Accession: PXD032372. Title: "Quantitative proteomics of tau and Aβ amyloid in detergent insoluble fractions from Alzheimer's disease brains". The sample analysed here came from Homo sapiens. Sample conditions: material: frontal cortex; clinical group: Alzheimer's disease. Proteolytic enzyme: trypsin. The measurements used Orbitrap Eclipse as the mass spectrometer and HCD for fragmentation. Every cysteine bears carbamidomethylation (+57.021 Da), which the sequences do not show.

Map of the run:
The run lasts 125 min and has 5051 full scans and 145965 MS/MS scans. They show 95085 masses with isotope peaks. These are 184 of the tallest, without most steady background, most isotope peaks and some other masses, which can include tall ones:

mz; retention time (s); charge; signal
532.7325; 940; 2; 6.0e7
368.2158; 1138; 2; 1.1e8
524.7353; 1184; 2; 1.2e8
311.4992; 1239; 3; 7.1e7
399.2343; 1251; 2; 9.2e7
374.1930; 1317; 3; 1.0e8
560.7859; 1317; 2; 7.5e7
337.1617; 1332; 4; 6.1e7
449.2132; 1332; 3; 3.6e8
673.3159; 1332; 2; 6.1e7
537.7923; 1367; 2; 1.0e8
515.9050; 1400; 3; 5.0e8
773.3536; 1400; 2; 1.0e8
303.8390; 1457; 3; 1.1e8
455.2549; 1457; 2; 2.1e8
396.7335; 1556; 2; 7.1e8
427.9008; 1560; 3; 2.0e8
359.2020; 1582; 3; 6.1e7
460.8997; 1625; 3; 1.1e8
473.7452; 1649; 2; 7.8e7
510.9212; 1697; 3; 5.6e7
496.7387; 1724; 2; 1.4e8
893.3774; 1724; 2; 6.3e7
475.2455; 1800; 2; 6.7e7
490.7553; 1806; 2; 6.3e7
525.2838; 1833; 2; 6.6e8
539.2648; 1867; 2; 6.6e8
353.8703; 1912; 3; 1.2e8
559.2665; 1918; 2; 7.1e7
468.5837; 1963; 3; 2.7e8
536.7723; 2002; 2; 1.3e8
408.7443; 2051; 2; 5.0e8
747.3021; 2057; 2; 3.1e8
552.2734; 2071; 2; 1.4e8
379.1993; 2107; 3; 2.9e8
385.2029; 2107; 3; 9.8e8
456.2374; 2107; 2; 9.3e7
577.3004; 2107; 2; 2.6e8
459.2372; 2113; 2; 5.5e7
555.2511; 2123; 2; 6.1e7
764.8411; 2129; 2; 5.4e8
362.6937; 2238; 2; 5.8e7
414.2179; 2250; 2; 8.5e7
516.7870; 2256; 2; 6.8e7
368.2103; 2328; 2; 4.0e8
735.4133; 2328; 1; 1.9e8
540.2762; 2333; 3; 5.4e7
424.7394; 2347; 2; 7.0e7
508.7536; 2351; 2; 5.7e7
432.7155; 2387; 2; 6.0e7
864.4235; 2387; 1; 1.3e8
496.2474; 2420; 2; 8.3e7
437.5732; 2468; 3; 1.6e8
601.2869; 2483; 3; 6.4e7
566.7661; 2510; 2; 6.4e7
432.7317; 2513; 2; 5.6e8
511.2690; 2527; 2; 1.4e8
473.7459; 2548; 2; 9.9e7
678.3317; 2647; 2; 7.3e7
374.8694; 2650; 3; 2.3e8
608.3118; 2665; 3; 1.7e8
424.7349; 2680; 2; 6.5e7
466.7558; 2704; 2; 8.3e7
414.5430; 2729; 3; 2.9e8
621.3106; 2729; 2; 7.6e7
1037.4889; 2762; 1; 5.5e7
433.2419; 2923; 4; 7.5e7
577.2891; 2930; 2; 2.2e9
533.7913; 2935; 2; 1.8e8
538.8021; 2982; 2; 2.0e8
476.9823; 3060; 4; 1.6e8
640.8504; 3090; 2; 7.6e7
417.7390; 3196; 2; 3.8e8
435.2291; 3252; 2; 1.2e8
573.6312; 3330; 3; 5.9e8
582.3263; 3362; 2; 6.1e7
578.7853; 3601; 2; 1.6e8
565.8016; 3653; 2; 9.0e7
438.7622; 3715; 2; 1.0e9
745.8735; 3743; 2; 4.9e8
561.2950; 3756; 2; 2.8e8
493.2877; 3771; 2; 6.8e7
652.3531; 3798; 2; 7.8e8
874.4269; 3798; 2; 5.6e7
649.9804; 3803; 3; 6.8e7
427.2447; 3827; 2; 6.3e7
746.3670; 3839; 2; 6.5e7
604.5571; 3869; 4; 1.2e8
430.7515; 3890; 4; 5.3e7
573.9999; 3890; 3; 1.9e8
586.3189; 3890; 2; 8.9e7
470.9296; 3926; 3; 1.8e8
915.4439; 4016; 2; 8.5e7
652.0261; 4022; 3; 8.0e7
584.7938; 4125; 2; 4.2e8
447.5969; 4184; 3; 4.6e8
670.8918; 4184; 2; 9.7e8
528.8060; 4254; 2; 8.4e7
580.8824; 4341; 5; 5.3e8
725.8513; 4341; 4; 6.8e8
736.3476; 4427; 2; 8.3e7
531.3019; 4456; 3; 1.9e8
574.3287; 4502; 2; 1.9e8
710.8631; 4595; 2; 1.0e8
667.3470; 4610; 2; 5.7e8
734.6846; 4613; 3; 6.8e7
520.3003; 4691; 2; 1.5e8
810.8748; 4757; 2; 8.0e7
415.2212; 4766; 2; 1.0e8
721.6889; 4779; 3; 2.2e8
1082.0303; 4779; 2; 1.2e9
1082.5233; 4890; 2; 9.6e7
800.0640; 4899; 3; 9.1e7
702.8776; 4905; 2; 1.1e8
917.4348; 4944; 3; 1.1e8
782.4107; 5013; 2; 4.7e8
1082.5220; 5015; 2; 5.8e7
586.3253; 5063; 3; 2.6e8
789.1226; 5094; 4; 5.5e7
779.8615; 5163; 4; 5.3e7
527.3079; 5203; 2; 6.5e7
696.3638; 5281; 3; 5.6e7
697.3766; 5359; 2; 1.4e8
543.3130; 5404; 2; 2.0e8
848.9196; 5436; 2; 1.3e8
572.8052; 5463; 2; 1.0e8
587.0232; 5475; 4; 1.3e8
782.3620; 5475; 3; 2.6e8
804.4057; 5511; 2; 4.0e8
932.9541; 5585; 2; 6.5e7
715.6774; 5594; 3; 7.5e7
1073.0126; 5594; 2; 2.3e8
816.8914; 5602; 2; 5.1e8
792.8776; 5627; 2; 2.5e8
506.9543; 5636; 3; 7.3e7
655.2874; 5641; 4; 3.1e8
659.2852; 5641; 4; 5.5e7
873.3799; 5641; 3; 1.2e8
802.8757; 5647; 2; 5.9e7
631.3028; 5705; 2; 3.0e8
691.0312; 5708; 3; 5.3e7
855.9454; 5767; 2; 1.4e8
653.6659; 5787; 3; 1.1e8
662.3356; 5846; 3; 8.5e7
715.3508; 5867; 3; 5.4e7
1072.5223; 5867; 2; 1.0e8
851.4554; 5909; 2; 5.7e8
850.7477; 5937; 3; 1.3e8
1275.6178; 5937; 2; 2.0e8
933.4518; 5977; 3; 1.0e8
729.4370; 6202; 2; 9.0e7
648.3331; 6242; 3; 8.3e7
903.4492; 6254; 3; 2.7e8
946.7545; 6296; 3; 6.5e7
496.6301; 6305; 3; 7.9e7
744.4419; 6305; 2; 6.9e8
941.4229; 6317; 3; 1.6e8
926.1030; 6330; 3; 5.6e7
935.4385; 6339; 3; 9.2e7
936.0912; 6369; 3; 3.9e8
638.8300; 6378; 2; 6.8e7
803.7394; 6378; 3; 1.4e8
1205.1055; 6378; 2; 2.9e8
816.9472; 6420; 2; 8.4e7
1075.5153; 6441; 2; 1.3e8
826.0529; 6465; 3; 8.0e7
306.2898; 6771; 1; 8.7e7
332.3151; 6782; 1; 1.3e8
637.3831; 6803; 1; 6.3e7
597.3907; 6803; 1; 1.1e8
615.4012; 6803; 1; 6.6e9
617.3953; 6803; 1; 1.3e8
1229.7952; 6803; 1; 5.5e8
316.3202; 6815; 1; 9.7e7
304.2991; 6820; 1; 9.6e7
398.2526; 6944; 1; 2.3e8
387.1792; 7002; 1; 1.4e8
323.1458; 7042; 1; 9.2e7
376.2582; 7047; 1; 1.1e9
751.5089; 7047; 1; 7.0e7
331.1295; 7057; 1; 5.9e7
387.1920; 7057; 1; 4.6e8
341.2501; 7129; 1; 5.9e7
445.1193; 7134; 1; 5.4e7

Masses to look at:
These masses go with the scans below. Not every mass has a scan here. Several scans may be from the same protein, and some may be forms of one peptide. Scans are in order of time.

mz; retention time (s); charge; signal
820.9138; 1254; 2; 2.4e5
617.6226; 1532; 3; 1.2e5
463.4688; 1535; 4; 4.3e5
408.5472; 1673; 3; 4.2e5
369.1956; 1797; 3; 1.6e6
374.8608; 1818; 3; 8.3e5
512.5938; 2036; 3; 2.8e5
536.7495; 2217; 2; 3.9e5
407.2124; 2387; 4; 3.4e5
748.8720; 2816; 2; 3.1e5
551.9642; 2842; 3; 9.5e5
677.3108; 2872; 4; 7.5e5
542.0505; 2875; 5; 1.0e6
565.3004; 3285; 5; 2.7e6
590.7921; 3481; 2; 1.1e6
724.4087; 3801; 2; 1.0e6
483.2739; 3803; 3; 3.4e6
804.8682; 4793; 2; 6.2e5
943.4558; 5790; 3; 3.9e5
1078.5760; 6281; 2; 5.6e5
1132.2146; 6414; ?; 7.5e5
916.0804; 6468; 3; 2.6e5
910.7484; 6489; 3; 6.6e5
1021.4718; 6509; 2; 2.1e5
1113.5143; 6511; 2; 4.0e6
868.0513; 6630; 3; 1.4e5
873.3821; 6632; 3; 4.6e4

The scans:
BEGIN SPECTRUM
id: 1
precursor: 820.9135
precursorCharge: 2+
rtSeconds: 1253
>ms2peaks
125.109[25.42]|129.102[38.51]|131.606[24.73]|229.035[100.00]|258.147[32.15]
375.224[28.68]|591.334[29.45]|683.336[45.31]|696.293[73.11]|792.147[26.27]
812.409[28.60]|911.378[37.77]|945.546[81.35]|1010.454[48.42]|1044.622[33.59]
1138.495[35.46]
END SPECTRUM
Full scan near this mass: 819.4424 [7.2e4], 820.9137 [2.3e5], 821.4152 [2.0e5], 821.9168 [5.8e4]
Peaks accounted for:
* 129.10 = y1-18
* 258.15 = y2-18
* 375.22 = y3
* 591.33 = y10(2+)
* 683.34 = b12(2+)
* 696.29 = b6
* 812.41 = parent-17(2+)
* 911.38 = b8
* 945.55 = y8
* 1010.45 = b9
* 1044.62 = y9
* 1138.50 = b10
Rank 1: TNEDHVSQVQKVEK (0.99)

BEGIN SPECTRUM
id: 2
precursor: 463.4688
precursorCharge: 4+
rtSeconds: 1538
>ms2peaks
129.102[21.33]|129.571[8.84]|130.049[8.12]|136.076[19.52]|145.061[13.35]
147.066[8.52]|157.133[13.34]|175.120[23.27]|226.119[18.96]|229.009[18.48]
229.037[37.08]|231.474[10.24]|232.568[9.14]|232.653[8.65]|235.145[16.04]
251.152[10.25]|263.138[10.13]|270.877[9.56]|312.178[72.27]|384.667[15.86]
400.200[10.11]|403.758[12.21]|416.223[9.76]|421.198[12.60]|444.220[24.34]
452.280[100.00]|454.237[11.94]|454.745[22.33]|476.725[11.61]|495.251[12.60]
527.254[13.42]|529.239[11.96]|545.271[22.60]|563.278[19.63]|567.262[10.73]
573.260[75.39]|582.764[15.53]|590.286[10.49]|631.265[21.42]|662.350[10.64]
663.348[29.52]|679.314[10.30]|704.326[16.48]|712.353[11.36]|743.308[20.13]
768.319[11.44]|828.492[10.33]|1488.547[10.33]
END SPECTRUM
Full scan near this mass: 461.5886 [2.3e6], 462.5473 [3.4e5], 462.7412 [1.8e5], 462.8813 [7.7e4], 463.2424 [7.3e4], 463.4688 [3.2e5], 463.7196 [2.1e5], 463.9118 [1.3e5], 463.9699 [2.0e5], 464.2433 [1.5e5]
Peaks accounted for:
* 175.12 = y1
* 312.18 = y2
* 384.67 = y6(2+)
* 416.22 = a4
* 444.22 = b4
* 476.73 = y8(2+)
* 495.25 = y9-64(2+)
* 527.25 = y9(2+)
* 545.27 = a5
* 567.26 = y5-64
* 573.26 = b5
* 582.76 = y10-17(2+)
* 631.27 = y5
* 704.33 = y12(2+)
* 768.32 = y6
Rank 1: ARDTEPQTALHGM(+15.99)DHR (0.99)

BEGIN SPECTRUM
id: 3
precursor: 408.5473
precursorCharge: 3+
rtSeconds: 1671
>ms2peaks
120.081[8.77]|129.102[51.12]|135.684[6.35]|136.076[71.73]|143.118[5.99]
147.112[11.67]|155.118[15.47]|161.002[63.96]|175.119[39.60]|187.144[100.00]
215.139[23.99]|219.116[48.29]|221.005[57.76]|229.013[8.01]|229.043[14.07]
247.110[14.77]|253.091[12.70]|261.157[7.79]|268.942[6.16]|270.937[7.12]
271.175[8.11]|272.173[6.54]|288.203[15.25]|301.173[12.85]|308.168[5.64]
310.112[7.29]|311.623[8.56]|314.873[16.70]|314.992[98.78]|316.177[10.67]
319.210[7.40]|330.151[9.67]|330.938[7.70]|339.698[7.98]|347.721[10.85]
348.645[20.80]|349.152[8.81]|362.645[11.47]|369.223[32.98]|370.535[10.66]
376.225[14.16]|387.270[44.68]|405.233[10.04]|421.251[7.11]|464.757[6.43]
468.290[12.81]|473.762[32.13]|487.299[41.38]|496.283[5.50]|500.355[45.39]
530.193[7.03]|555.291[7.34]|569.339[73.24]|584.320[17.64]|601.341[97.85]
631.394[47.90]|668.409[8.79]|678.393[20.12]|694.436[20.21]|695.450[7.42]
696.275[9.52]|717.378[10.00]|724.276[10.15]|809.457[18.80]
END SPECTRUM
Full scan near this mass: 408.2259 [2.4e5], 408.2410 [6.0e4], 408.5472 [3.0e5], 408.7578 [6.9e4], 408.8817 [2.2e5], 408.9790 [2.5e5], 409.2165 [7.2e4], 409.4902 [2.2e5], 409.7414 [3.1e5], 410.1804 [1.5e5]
Peaks accounted for:
* 136.08 = imm. Y
* 175.12 = y1
* 271.18 = y2-17
* 288.20 = y2
* 310.11 = internal HDG
* 316.18 = y8(3+)
* 319.21 = y5(2+)
* 347.72 = y6(2+)
* 362.65 = b7(2+)
* 370.54 = y9(3+)
* 387.27 = y3
* 405.23 = y7(2+)
* 464.76 = y8-18(2+)
* 473.76 = y8(2+)
* 500.36 = y4
* 530.19 = b5
* 555.29 = y9(2+)
* 694.44 = y6
* 724.28 = b7
* 809.46 = y7
Rank 1: GGYHDGHLVIR (0.99)
Probably co-isolated: M(+15.99)VTVPPR, charge 2, m/z 408.23; its peaks: b2 247.11, y2 272.17, y3 369.22, y4 468.29, y5 569.34, y6 668.41

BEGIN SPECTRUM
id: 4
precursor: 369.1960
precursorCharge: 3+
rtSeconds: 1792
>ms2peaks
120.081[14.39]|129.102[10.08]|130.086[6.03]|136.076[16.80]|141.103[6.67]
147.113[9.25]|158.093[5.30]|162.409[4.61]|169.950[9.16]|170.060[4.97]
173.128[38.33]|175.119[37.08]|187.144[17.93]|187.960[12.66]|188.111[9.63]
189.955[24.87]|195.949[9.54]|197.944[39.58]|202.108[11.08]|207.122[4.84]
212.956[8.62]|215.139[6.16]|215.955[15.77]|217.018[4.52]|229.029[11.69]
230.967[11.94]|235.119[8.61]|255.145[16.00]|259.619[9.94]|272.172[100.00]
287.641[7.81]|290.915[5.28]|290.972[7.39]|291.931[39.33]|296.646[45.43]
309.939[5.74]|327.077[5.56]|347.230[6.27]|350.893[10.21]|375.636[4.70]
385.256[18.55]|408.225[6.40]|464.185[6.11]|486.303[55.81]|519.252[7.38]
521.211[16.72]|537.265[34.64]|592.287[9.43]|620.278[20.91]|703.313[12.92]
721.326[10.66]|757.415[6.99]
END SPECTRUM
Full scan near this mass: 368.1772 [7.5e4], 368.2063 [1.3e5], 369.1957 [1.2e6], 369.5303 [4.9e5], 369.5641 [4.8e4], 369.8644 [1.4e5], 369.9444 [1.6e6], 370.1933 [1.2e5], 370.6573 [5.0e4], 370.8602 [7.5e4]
Peaks accounted for:
* 158.09 = y1-17
* 175.12 = y1
* 255.15 = y2-17
* 272.17 = y2
* 385.26 = y3
* 464.19 = b5
* 486.30 = y4
* 521.21 = b6
* 592.29 = a7
* 620.28 = b7
* 703.31 = b8-18
* 721.33 = b8
* 757.42 = y7
Rank 1: GGPHDGVTIPR (0.99)

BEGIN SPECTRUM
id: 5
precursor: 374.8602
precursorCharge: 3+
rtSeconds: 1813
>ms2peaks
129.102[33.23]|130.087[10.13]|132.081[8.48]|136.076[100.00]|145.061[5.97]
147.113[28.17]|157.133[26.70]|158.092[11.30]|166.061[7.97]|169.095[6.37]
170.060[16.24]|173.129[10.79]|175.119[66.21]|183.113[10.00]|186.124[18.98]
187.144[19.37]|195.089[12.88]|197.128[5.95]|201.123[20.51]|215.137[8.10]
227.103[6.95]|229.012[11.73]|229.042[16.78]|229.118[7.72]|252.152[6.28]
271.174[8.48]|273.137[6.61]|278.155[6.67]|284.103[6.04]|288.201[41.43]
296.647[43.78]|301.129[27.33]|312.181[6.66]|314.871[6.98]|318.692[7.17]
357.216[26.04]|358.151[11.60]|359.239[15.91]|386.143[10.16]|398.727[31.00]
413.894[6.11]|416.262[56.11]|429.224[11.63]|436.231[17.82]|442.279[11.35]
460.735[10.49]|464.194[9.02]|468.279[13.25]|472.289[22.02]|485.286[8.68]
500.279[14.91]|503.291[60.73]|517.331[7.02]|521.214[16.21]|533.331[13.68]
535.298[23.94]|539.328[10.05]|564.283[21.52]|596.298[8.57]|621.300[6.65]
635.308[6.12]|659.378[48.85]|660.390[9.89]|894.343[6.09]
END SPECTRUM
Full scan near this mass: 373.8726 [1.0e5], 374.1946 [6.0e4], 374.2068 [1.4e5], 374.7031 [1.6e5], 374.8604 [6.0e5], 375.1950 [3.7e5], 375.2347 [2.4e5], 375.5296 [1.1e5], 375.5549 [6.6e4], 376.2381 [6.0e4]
Peaks accounted for:
* 136.08 = imm. Y
* 145.06 = internal SG
* 158.09 = y1-17
* 175.12 = y1
* 195.09 = internal HG
* 252.15 = y5(2+)
* 271.17 = y2-17
* 273.14 = internal YH-28
* 288.20 = y2
* 301.13 = internal YH
* 358.15 = internal YHG
* 359.24 = y3
* 398.73 = y8(2+)
* 416.26 = y4
* 464.19 = b3
* 485.29 = y5-18
* 503.29 = y5
* 521.21 = b4
* 659.38 = y7
Rank 1: YYHGVSGALR (0.99)

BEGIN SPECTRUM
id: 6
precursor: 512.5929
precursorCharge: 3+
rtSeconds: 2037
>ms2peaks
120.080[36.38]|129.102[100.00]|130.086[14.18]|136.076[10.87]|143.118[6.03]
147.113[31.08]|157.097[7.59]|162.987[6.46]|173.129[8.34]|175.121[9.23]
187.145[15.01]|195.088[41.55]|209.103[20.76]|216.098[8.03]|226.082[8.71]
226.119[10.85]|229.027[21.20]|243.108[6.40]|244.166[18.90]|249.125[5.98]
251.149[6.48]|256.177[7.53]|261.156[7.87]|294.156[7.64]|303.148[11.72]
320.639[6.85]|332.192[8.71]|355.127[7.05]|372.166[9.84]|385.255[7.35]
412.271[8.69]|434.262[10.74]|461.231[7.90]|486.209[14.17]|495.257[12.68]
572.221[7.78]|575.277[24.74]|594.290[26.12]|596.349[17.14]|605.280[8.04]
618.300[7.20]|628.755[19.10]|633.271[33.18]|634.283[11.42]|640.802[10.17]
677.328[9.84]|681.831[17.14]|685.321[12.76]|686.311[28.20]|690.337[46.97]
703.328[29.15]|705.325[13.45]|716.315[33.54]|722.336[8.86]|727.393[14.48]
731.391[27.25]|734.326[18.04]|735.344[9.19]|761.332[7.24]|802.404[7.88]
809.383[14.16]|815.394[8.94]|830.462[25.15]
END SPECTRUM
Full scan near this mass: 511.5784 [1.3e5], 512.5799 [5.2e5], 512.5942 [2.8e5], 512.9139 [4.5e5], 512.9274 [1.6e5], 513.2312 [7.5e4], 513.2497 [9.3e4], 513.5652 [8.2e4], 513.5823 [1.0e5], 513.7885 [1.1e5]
Peaks accounted for:
* 129.10 = a2
* 130.09 = y1-17
* 147.11 = y1
* 157.10 = b2
* 412.27 = b4
* 434.26 = y4
* 594.29 = y5
* 596.35 = b6
* 640.80 = y11(2+)
* 681.83 = y12-17(2+)
* 690.34 = y12(2+)
* 705.33 = y6-17
* 722.34 = y6
* 727.39 = b7
* 809.38 = y7
Rank 1: GVVRPSMSQCSSLK (0.99)

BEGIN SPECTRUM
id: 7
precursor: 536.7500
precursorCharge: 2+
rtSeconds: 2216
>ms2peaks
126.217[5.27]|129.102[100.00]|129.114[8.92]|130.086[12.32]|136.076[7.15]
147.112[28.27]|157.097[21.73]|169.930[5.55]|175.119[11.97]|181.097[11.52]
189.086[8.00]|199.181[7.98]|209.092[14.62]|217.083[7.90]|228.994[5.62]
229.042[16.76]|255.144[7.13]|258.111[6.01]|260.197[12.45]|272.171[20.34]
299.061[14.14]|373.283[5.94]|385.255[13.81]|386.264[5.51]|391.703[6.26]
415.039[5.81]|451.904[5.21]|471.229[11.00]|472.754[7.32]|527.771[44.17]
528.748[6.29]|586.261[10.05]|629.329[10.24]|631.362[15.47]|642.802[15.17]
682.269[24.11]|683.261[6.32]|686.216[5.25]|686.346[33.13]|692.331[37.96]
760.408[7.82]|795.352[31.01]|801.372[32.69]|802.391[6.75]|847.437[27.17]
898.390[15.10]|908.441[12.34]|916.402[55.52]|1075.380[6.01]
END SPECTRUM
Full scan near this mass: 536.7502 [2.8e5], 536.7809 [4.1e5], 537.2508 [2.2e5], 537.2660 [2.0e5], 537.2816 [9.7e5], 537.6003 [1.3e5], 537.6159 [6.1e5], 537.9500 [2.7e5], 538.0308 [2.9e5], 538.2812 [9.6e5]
Peaks accounted for:
* 129.10 = a2
* 129.11 = imm. R
* 157.10 = b2
* 175.12 = y1
* 255.14 = y2-17
* 272.17 = y2
* 385.26 = y3
* 629.33 = y5
* 686.35 = y6
* 801.37 = y7
* 898.39 = b9
* 916.40 = y8
Rank 1: GVDDGEDIPR (0.99)

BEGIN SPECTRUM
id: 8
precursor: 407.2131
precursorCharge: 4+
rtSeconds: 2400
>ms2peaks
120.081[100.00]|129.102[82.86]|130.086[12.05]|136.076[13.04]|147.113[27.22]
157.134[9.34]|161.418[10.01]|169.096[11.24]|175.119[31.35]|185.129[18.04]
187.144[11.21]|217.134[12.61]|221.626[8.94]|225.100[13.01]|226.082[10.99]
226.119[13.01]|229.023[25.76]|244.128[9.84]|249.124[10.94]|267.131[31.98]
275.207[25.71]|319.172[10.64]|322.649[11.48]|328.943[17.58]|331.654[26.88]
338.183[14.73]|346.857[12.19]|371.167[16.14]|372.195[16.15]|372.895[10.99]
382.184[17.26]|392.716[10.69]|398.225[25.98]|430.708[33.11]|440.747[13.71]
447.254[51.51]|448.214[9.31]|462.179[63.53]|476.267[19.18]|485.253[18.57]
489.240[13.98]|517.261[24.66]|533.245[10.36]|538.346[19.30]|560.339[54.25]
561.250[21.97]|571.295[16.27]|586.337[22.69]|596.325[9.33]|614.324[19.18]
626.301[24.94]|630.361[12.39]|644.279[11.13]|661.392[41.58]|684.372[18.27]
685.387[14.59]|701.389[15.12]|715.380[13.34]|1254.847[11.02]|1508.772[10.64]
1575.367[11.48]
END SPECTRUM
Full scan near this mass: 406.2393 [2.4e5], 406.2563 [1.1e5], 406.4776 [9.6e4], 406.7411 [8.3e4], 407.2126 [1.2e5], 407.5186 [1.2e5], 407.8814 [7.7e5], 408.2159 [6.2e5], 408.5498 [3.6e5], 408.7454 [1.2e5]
Peaks accounted for:
* 120.08 = imm. F
* 175.12 = y1
* 225.10 = b2
* 338.18 = b3
* 382.18 = y6(2+)
* 430.71 = y7(2+)
* 485.25 = b4
* 489.24 = y4
* 571.30 = y10(2+)
* 626.30 = y5
Rank 1: HSIFPALPHHGQER (0.99)
Probably co-isolated: PFGCVTLGDKK, charge 3, m/z 407.88; its peaks: y1 147.11, y2 275.21, y4 447.25, b4 462.18, y5 560.34, b5 561.25, y6 661.39

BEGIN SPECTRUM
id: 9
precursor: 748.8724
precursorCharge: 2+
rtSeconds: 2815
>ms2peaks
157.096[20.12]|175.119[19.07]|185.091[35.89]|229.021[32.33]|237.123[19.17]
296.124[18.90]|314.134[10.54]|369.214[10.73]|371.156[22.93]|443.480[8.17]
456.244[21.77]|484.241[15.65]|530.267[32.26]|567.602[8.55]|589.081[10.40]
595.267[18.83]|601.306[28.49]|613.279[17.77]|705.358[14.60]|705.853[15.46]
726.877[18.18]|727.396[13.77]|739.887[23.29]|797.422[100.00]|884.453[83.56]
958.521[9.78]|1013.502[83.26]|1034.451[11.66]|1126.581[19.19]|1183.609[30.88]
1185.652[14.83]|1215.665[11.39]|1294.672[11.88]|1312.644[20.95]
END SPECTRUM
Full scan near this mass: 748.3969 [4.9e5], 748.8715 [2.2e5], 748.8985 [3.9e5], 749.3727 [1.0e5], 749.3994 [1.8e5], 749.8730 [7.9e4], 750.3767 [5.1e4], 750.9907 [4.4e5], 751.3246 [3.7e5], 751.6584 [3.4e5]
Peaks accounted for:
* 157.10 = a2
* 175.12 = y1
* 185.09 = b2
* 296.12 = b3-18
* 314.13 = b3
* 371.16 = b4
* 456.24 = a5
* 484.24 = b5
* 530.27 = y5
* 595.27 = b6-18
* 601.31 = y6
* 613.28 = b6
* 705.36 = y14(2+)
* 797.42 = y8
* 884.45 = y9
* 1013.50 = y10
* 1126.58 = y11
* 1183.61 = y12
* 1312.64 = y13
Rank 1: SPEGLESPVAGPSNR (0.99)

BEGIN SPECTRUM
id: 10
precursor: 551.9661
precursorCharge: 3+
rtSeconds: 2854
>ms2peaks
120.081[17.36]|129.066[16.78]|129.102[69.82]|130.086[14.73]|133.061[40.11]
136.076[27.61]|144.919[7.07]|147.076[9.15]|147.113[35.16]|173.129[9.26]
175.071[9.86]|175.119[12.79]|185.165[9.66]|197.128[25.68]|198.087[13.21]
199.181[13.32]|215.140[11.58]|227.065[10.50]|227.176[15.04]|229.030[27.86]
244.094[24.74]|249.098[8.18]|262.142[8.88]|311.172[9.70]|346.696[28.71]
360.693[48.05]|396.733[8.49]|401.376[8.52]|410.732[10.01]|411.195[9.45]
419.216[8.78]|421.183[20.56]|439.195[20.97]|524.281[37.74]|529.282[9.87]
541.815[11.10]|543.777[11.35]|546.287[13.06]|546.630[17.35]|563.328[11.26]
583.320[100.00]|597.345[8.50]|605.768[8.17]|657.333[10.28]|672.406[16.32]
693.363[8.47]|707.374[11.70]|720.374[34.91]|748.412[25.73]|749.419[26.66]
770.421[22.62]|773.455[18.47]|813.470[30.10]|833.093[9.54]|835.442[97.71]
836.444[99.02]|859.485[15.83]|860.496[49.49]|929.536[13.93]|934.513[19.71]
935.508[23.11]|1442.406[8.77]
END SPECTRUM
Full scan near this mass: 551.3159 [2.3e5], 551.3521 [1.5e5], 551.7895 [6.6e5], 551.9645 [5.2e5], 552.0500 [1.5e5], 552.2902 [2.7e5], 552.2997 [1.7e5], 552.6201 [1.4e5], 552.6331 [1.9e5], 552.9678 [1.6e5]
Peaks accounted for:
* 120.08 = imm. F
* 175.12 = y1
* 360.69 = b6(2+)
* 439.20 = internal DHVS
* 546.29 = b10(2+)
* 563.33 = y4
* 583.32 = b5
* 720.37 = b6
* 748.41 = y6
* 835.44 = y7
* 836.44 = y7 isotope
* 934.51 = y8
* 935.51 = y8 isotope
Rank 1: RLPTDHVSGQLQFR (0.90)

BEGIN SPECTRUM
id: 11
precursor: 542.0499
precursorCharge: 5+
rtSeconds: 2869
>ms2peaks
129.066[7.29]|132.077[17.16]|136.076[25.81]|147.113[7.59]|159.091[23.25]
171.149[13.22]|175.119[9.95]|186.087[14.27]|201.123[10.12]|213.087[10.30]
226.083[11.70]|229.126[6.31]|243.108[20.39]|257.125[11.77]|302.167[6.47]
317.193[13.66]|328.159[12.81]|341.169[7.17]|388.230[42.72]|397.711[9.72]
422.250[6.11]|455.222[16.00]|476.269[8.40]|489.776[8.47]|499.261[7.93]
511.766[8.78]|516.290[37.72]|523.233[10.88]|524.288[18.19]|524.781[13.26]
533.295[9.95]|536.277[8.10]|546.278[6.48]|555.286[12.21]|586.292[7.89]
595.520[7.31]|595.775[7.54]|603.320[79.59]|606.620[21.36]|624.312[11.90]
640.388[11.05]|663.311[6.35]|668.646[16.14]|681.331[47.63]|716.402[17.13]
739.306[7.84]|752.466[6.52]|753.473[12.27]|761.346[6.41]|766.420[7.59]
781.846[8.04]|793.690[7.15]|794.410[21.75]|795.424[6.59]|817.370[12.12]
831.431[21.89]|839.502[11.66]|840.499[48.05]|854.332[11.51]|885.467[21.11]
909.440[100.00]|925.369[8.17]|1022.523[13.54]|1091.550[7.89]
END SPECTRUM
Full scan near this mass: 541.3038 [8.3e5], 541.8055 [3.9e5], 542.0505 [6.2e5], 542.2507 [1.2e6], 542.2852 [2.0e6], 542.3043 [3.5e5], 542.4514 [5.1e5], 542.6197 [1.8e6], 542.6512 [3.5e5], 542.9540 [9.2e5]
Peaks accounted for:
* 129.07 = b2
* 136.08 = imm. Y
* 159.09 = imm. W
* 175.12 = y1
* 186.09 = b3
* 257.13 = b4
* 328.16 = b5
* 523.23 = y4
* 606.62 = y16(3+)
* 668.65 = y17(3+)
* 739.31 = y6
* 761.35 = y19(3+)
* 781.85 = y13(2+)
* 793.69 = y20(3+)
* 817.37 = y14(2+)
* 854.33 = y7
* 909.44 = y16(2+)
* 925.37 = y8
Rank 1: AGGAAPDYWALAHKEDKADTDTSCR (0.99)

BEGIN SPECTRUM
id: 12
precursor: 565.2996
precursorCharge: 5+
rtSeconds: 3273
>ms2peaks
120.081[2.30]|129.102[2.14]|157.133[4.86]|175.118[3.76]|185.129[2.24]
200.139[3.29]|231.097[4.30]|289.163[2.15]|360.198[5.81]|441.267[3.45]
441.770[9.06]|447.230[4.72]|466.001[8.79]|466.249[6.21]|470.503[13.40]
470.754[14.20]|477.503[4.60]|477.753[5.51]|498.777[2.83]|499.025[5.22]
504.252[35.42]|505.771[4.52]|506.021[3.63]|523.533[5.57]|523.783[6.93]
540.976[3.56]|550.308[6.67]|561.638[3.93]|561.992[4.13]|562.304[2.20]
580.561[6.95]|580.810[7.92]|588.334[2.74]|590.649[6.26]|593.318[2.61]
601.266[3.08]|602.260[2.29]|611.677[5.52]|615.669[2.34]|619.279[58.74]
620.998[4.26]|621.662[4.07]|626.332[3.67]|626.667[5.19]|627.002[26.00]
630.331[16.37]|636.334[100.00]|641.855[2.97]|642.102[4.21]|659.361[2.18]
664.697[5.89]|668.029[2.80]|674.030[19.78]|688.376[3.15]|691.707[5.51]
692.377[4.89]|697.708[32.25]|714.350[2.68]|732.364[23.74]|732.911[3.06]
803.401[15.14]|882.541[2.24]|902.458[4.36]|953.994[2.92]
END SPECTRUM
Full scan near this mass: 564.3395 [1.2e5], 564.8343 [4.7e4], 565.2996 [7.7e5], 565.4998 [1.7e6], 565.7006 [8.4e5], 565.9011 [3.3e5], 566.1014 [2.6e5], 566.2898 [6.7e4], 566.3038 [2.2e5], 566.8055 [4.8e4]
Peaks accounted for:
* 157.13 = internal LA-28
* 175.12 = y1
* 185.13 = internal LA
* 231.10 = a2
* 289.16 = y2
* 360.20 = y3
* 447.23 = y4
* 504.25 = y5
* 561.64 = b14(3+)
* 590.65 = b15(3+)
* 601.27 = y6-18
* 619.28 = y6
* 636.33 = b16(3+)
* 674.03 = b17(3+)
* 697.71 = b18(3+)
* 714.35 = y7-18
* 732.36 = y7
* 803.40 = y8
* 953.99 = b16(2+)
Rank 1: EEPELRPRPPRPLDSHLAIN(+0.98)GSANR (0.90)

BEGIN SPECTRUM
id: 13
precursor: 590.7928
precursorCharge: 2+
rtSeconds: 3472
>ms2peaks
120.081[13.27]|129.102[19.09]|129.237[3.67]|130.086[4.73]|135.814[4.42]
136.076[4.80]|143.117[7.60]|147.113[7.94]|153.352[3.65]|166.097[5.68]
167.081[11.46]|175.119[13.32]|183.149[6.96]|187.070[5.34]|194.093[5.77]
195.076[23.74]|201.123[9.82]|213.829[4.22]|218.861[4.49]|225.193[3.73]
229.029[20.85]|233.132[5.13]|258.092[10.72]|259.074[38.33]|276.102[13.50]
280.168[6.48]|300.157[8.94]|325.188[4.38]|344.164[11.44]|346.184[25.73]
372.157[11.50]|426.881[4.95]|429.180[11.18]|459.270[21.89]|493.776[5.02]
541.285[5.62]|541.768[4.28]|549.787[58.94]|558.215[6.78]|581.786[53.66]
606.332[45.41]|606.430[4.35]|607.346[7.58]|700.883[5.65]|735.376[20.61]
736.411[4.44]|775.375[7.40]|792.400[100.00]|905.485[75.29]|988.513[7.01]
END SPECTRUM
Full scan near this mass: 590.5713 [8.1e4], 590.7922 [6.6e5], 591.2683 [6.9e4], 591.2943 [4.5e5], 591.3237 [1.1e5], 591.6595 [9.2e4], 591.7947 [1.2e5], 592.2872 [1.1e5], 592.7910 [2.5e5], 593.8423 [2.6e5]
Peaks accounted for:
* 120.08 = imm. F
* 175.12 = y1
* 187.07 = internal GE
* 258.09 = b2-18
* 259.07 = b2-17
* 276.10 = b2
* 300.16 = internal IGE
* 325.19 = b3-64
* 346.18 = y3
* 372.16 = b3-17
* 429.18 = b4-17
* 459.27 = y4
* 581.79 = parent-18(2+)
* 606.33 = y5
* 735.38 = y6
* 775.38 = y7-17
* 792.40 = y7
* 905.49 = y8
Rank 1: QM(+15.99)IGEFLGNR (0.99)

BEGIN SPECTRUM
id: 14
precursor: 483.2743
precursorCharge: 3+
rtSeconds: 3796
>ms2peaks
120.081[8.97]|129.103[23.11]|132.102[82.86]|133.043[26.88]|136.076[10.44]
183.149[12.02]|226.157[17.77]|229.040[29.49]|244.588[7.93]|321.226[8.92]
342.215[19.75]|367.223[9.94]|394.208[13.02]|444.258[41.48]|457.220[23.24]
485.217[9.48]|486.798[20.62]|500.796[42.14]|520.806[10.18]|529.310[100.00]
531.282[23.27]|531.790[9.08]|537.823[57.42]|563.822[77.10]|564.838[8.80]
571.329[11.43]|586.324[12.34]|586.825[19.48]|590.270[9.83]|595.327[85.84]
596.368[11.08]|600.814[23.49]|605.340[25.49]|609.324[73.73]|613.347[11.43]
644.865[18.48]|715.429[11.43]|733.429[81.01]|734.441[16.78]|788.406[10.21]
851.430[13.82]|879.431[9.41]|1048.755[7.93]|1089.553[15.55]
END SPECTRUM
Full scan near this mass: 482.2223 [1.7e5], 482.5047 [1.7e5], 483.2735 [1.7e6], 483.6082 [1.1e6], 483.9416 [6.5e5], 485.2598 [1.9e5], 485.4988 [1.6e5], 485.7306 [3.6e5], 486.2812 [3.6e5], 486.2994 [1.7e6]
Peaks accounted for:
* 132.10 = y1
* 133.04 = imm. C(cam)
* 226.16 = b2
* 321.23 = b3-18
* 367.22 = b7(2+)
* 444.26 = b9(2+)
* 485.22 = internal PGLGC
* 500.80 = b10(2+)
* 520.81 = b11-17(2+)
* 529.31 = b11(2+)
* 596.37 = b6
* 600.81 = b12-17(2+)
* 605.34 = internal PIGSLH
* 609.32 = b12(2+)
* 715.43 = b7-18
* 733.43 = b7
Rank 1: KPIGSLHPGLGCVL (0.99)

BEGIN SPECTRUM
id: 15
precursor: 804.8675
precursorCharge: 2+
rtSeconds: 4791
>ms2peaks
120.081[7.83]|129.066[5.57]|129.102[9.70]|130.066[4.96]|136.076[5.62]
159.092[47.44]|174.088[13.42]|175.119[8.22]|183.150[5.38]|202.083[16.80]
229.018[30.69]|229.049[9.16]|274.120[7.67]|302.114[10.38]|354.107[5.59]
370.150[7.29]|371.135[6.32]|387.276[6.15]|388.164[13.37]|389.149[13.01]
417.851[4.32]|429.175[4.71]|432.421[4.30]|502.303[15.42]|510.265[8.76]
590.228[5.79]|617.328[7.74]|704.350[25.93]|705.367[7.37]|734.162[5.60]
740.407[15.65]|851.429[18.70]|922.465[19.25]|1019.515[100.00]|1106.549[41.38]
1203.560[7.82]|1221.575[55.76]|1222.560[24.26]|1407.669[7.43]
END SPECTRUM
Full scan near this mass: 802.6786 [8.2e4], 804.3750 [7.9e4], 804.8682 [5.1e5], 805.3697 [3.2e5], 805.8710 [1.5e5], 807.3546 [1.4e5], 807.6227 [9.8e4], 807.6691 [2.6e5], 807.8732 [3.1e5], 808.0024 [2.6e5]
Peaks accounted for:
* 120.08 = imm. F
* 159.09 = imm. W
* 174.09 = a2
* 175.12 = y1
* 202.08 = b2
* 274.12 = internal SW
* 302.11 = internal WD
* 370.15 = b3-18
* 371.14 = b3-17
* 387.28 = y3
* 388.16 = b3
* 389.15 = internal SWD
* 502.30 = y4
* 510.27 = y9(2+)
* 590.23 = b5
* 617.33 = y5
* 704.35 = y6
* 851.43 = y7
* 922.47 = y8
* 1019.52 = y9
* 1106.55 = y10
* 1203.56 = y11-18
* 1221.58 = y11
* 1407.67 = y12
Rank 1: NSWDSPAFSN(+0.98)DVIR (0.99)

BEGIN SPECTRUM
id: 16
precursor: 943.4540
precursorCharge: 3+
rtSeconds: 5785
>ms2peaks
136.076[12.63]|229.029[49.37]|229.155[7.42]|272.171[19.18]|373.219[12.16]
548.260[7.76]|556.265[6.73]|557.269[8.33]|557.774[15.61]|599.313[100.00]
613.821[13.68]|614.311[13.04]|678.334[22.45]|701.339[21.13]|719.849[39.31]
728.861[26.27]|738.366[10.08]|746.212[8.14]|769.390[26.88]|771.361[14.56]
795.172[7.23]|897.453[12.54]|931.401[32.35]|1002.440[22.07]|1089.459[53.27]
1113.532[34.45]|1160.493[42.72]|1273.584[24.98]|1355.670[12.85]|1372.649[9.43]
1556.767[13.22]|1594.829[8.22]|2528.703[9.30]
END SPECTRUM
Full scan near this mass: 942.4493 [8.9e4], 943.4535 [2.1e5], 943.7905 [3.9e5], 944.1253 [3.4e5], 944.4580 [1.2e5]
Peaks accounted for:
* 272.17 = y2
* 373.22 = y3
* 548.26 = b10-18(2+)
* 557.27 = b10(2+)
* 599.31 = y5
* 613.82 = b11(2+)
* 678.33 = b12(2+)
* 701.34 = b6
* 719.85 = b13-18(2+)
* 728.86 = b13(2+)
* 769.39 = b14-18(2+)
* 771.36 = y7
* 897.45 = b8
* 931.40 = y8
* 1002.44 = y9
* 1089.46 = y10
* 1113.53 = b10
* 1160.49 = y11
* 1273.58 = y12
* 1355.67 = b12
* 1372.65 = y13
Rank 1: SRPCSLPVSELETVIASACGDPETPR (0.99)

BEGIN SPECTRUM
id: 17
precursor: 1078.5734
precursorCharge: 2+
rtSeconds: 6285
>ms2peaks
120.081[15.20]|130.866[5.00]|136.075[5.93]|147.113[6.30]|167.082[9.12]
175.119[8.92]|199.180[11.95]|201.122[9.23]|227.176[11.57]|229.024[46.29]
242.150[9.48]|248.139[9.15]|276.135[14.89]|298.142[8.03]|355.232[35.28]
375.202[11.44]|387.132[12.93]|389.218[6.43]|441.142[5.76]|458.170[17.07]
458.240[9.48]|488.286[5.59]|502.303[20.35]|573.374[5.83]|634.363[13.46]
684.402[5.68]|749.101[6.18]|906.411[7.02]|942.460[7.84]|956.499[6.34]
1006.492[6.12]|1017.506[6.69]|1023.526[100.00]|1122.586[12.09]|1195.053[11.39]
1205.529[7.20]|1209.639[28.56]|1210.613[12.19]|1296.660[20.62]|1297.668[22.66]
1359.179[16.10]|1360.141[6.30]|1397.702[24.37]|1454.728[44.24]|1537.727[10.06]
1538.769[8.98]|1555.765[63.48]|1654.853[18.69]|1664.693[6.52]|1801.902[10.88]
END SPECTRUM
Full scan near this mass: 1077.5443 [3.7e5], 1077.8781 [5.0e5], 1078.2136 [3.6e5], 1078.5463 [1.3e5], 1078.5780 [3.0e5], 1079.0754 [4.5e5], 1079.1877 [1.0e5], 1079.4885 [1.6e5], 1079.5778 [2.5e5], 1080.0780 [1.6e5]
Peaks accounted for:
* 120.08 = imm. F
* 136.08 = imm. Y
* 175.12 = y1
* 199.18 = a2
* 201.12 = internal VT
* 227.18 = b2
* 242.15 = internal LQ
* 248.14 = internal QF-28
* 276.14 = internal QF
* 355.23 = b3
* 375.20 = internal QFV
* 389.22 = internal LQF
* 488.29 = internal LQFV
* 502.30 = b4
* 634.36 = y6
* 684.40 = b6-18
* 956.50 = y18-18(2+)
* 1006.49 = y9-17
* 1017.51 = b10-17
* 1023.53 = y9
* 1122.59 = y10
* 1209.64 = y11
* 1296.66 = y12
* 1297.67 = y12 isotope
* 1397.70 = y13
* 1454.73 = y14
* 1538.77 = y15-17
* 1555.77 = y15
* 1654.85 = y16
* 1801.90 = y17
Rank 1: LLQFVTGTSSVPYEGFAALR (0.99)

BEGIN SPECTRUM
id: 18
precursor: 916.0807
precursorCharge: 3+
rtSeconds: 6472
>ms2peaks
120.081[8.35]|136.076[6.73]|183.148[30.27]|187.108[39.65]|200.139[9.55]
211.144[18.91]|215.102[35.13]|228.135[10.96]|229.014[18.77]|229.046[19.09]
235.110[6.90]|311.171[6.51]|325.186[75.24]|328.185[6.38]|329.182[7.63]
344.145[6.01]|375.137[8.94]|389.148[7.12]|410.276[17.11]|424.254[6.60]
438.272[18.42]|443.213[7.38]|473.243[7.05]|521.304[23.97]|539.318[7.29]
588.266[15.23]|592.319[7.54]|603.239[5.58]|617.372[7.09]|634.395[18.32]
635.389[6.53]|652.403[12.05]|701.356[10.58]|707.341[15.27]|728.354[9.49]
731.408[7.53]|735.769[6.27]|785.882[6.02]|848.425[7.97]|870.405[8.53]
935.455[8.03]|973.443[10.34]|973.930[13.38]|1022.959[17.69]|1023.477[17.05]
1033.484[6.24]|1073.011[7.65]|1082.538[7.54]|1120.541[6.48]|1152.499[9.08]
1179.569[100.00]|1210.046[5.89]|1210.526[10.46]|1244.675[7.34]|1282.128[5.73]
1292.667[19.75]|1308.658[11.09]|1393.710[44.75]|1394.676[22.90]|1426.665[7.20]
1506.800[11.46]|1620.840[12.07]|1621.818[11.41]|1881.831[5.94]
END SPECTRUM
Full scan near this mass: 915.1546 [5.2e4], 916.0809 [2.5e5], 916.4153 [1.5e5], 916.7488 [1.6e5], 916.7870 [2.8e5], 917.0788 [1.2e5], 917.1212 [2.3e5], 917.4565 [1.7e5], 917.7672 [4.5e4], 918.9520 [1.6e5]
Peaks accounted for:
* 120.08 = imm. F
* 187.11 = a2
* 200.14 = y3-17(2+)
* 215.10 = b2
* 328.19 = b3
* 344.15 = internal VDE
* 389.15 = internal LDC
* 443.21 = b4
* 603.24 = b5
* 728.35 = y12(2+)
* 731.41 = y6
* 785.88 = y13(2+)
* 973.44 = y16(2+)
* 1022.96 = y17(2+)
* 1152.50 = y19(2+)
* 1210.05 = y20(2+)
* 1308.66 = y11
Rank 1: DVLDCVVDEMDFSTM(+15.99)ELDEALRK (0.85)

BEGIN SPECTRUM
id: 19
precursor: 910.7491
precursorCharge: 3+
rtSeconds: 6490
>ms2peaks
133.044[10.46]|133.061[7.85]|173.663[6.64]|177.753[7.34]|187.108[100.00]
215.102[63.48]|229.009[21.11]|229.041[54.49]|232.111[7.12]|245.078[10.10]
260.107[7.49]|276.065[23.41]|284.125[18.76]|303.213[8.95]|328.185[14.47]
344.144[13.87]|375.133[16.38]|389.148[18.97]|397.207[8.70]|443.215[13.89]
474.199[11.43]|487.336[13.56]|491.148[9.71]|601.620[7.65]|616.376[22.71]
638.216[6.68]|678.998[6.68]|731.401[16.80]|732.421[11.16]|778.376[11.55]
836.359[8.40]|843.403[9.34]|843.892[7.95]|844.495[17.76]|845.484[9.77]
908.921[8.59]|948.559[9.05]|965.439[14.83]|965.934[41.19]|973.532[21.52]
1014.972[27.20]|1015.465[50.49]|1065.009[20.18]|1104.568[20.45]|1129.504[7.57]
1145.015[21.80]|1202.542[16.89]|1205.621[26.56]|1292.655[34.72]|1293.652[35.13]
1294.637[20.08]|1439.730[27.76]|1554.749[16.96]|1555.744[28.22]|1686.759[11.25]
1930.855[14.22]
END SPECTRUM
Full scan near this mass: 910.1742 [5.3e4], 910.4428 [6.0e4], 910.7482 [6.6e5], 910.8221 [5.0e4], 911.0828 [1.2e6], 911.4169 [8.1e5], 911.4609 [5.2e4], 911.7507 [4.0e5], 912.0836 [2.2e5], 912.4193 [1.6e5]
Against scan 18, the neutral mass is about 15.99 Da lighter. Recurring here: scan 18's b2, b3, b4 and y6. Moved by the same mass, divided by the ion's charge: scan 18's y11 to 1292.66, y16(2+) to 965.44, y17(2+) to 1014.97.
Peaks accounted for:
* 133.04 = imm. C(cam)
* 187.11 = a2
* 215.10 = b2
* 232.11 = internal CV-28
* 245.08 = internal DE
* 260.11 = internal CV
* 276.07 = internal DC
* 303.21 = y2
* 328.19 = b3
* 344.14 = internal VDE
* 375.13 = internal DCV
* 389.15 = internal LDC
* 443.22 = b4
* 474.20 = internal DCVV
* 487.34 = y4
* 491.15 = internal DEMD
* 616.38 = y5
* 731.40 = y6
* 843.40 = y14(2+)
* 844.50 = y7
* 965.44 = y16(2+)
* 973.53 = y8
* 1014.97 = y17(2+)
* 1015.47 = y17(2+) isotope
* 1104.57 = y9
* 1205.62 = y10
* 1292.66 = y11
* 1293.65 = y11 isotope
* 1439.73 = y12
* 1554.75 = y13
* 1555.74 = y13 isotope
Rank 1: DVLDCVVDEMDFSTMELDEALRK (0.99)

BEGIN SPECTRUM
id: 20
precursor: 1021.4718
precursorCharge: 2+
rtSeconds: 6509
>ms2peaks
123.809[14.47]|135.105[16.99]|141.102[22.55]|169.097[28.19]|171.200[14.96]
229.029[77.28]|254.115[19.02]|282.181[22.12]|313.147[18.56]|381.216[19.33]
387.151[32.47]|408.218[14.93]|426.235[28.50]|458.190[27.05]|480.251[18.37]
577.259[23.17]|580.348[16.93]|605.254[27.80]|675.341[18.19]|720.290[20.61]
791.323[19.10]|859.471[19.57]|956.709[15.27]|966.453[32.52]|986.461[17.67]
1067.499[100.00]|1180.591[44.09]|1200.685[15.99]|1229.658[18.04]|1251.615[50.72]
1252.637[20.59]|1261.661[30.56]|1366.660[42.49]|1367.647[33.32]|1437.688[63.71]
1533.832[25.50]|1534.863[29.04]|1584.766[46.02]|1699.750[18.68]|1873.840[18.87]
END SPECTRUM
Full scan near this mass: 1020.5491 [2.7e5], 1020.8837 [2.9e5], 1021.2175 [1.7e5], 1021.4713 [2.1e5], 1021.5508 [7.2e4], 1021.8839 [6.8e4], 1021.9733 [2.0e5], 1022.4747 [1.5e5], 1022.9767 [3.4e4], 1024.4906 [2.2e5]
Peaks accounted for:
* 141.10 = a2
* 169.10 = b2
* 387.15 = internal PSSD
* 458.19 = b5
* 480.25 = y4
* 577.26 = a6
* 605.25 = b6
* 791.32 = b8
* 966.45 = y8
* 1067.50 = y9
* 1180.59 = y10
* 1251.62 = y11
* 1366.66 = y12
* 1437.69 = y13
* 1584.77 = y14
* 1699.75 = y15
* 1873.84 = y17
Rank 1: APSSDFADAITELEDAFSR (0.99)

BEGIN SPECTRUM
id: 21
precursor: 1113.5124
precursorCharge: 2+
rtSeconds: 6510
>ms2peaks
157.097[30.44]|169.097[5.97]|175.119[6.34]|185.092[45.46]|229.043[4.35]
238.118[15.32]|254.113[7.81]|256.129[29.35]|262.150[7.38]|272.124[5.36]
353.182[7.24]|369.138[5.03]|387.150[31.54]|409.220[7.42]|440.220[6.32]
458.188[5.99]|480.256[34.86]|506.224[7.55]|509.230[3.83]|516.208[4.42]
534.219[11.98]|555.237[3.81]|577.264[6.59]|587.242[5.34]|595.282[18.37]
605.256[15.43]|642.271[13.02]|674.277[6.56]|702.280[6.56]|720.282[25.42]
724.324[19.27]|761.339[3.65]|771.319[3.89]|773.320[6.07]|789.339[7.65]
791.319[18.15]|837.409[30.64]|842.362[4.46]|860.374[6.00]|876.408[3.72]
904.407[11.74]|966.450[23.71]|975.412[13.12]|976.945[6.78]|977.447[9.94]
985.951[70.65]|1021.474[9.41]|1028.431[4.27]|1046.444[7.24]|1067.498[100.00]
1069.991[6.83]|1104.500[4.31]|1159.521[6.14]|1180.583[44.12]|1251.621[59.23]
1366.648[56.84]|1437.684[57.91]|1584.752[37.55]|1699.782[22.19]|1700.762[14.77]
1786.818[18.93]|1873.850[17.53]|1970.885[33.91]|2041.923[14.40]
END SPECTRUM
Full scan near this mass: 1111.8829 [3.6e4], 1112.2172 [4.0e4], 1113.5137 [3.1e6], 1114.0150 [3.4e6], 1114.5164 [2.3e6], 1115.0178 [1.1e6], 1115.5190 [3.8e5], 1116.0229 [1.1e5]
Compared with scan 20, this peptide measures about 184.08 Da heavier. Recurring here: scan 20's y9, y10, y11, y12, y13, y14, y15 and y17. Moved by the same mass: that scan's b2 to 353.18 (b4 here), b5 to 642.27 (b7 here), b6 to 789.34 (b8 here), b8 to 975.41 (b10 here).
Peaks accounted for:
* 157.10 = a2
* 169.10 = internal PA
* 175.12 = y1
* 185.09 = b2
* 238.12 = b3-18
* 254.11 = internal PSS-18
* 256.13 = b3
* 262.15 = y2
* 272.12 = internal PSS
* 353.18 = b4
* 387.15 = internal PSSD
* 409.22 = y3
* 480.26 = y4
* 509.23 = b6-18
* 534.22 = internal PSSDF
* 555.24 = internal PAPSSD
* 595.28 = y5
* 605.26 = internal PSSDFA
* 642.27 = b7
* 724.32 = y6
* 789.34 = b8
* 837.41 = y7
* 842.36 = b9-18
* 860.37 = b9
* 966.45 = y8
* 975.41 = b10
* 976.95 = y18-18(2+)
* 977.45 = y18-17(2+)
* 985.95 = y18(2+)
* 1021.47 = y19(2+)
* 1028.43 = b11-18
* 1046.44 = b11
* 1067.50 = y9
* 1069.99 = y20(2+)
* 1104.50 = parent-18(2+)
* 1159.52 = b12
* 1180.58 = y10
* 1251.62 = y11
* 1366.65 = y12
* 1437.68 = y13
* 1584.75 = y14
* 1699.78 = y15
* 1786.82 = y16
* 1873.85 = y17
* 1970.89 = y18
* 2041.92 = y19
Rank 1: SPAPSSDFADAITELEDAFSR (0.99)

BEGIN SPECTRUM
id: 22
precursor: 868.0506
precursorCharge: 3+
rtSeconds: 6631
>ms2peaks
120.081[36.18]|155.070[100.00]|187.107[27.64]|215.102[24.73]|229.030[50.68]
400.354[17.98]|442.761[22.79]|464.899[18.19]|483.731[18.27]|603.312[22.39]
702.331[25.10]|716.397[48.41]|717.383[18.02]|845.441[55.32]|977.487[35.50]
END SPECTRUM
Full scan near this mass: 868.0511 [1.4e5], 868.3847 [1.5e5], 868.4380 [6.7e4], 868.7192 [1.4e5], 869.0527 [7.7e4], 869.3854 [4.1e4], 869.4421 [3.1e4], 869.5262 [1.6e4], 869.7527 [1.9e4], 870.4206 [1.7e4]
Against scan 19, this peptide measures about 128.10 Da lighter. The peaks in common include that scan's b2. Moved by the same mass: scan 19's y6 to 603.31 (y5 here), y7 to 716.40 (y6 here), y8 to 845.44 (y7 here).
Peaks accounted for:
* 120.08 = imm. F
* 187.11 = a2
* 215.10 = b2
* 603.31 = y5
* 716.40 = y6
* 845.44 = y7
Rank 1: DVLDCVVDEMDFSTMELDEALR (0.60)

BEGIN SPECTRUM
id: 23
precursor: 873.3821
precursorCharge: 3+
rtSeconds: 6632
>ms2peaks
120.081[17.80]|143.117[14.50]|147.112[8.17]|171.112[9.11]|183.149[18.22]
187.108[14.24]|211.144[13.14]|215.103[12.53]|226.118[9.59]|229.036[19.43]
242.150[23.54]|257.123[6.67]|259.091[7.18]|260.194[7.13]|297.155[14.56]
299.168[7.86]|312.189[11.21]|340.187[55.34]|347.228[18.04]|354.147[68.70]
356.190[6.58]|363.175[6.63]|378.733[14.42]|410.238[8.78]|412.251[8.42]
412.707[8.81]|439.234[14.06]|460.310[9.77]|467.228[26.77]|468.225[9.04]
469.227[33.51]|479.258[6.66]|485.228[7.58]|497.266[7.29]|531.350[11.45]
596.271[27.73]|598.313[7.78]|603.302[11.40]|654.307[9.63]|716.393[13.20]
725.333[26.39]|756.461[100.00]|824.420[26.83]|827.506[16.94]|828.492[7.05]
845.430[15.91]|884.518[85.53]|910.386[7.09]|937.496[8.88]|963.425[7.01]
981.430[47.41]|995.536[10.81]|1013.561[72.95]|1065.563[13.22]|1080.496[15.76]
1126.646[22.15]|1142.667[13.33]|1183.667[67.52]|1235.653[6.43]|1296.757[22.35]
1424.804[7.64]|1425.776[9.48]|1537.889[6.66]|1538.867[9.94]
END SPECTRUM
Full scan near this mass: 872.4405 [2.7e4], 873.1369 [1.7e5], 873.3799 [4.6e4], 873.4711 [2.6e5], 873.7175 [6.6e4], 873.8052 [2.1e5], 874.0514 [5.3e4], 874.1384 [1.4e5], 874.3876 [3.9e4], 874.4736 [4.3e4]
Peaks accounted for:
* 120.08 = imm. F
* 187.11 = a2
* 215.10 = b2
* 603.30 = y5
* 716.39 = y6
* 845.43 = y7
Rank 1: DVLDCVVDEMDFSTM(+15.99)ELDEALR (0.40) or DVLDCVVDEM(+15.99)DFSTMELDEALR (0.15)

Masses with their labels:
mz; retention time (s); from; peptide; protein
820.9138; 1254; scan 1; TNEDHVSQVQKVEK; IQSEC1
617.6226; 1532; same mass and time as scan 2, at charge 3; ARDTEPQTALHGM(+15.99)DHR; IQSEC1
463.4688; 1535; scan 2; ARDTEPQTALHGM(+15.99)DHR; IQSEC1
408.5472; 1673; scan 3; GGYHDGHLVIR; HECW1
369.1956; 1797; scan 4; GGPHDGVTIPR; HECW1
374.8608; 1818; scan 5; YYHGVSGALR; HECW1
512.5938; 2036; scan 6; GVVRPSMSQCSSLK; IQSEC1
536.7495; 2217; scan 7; GVDDGEDIPR; IQSEC1
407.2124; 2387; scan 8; HSIFPALPHHGQER; HECW1
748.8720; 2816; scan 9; SPEGLESPVAGPSNR; HECW1
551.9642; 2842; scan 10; RLPTDHVSGQLQFR; HECW1
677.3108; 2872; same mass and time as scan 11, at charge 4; AGGAAPDYWALAHKEDKADTDTSCR; IQSEC1
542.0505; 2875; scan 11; AGGAAPDYWALAHKEDKADTDTSCR; IQSEC1
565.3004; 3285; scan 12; EEPELRPRPPRPLDSHLAIN(+0.98)GSANR; IQSEC1
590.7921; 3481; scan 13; QM(+15.99)IGEFLGNR; IQSEC1 (or a close relative)
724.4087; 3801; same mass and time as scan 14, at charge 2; KPIGSLHPGLGCVL; IQSEC1
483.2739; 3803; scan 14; KPIGSLHPGLGCVL; IQSEC1
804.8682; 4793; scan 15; NSWDSPAFSN(+0.98)DVIR; IQSEC1
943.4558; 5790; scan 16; SRPCSLPVSELETVIASACGDPETPR; HECW1
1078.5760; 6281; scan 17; LLQFVTGTSSVPYEGFAALR; HECW1
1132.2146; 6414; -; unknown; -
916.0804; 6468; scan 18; DVLDCVVDEMDFSTM(+15.99)ELDEALRK; IQSEC1
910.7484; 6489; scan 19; DVLDCVVDEMDFSTMELDEALRK; IQSEC1
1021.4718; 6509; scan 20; APSSDFADAITELEDAFSR; IQSEC1
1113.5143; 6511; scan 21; SPAPSSDFADAITELEDAFSR; IQSEC1
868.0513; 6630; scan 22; DVLDCVVDEMDFSTMELDEALR (uncertain); IQSEC1, if the peptide is right
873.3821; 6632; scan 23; DVLDCVVDEMDFSTM(+15.99)ELDEALR (only a guess); IQSEC1, if the peptide is right

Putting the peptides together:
- Scans 1, 2, 6, 7, 11, 12, 13, 14, 15, 18, 19, 20 and 21: 12 peptides of IQ motif and SEC7 domain-containing protein 1 (IQSEC1, Q6DN90). These scans cover residues 225-245, 276-291, 336-360, 433-457, 511-524, 572-581, 588-610, 688-697, 714-727, 733-746 and 881-894 of its 963 residues. 1 of the peptides could also come from a close relative. Scans 22 and 23 may belong here too.
- Scans 3, 4, 5, 8, 9, 10, 16 and 17: 8 peptides of E3 ubiquitin-protein ligase HECW1 (HECW1, Q76N89). These scans cover residues 55-65, 162-171, 238-251, 326-339, 532-557, 783-797, 1503-1513 and 1530-1549 of its 1606 residues.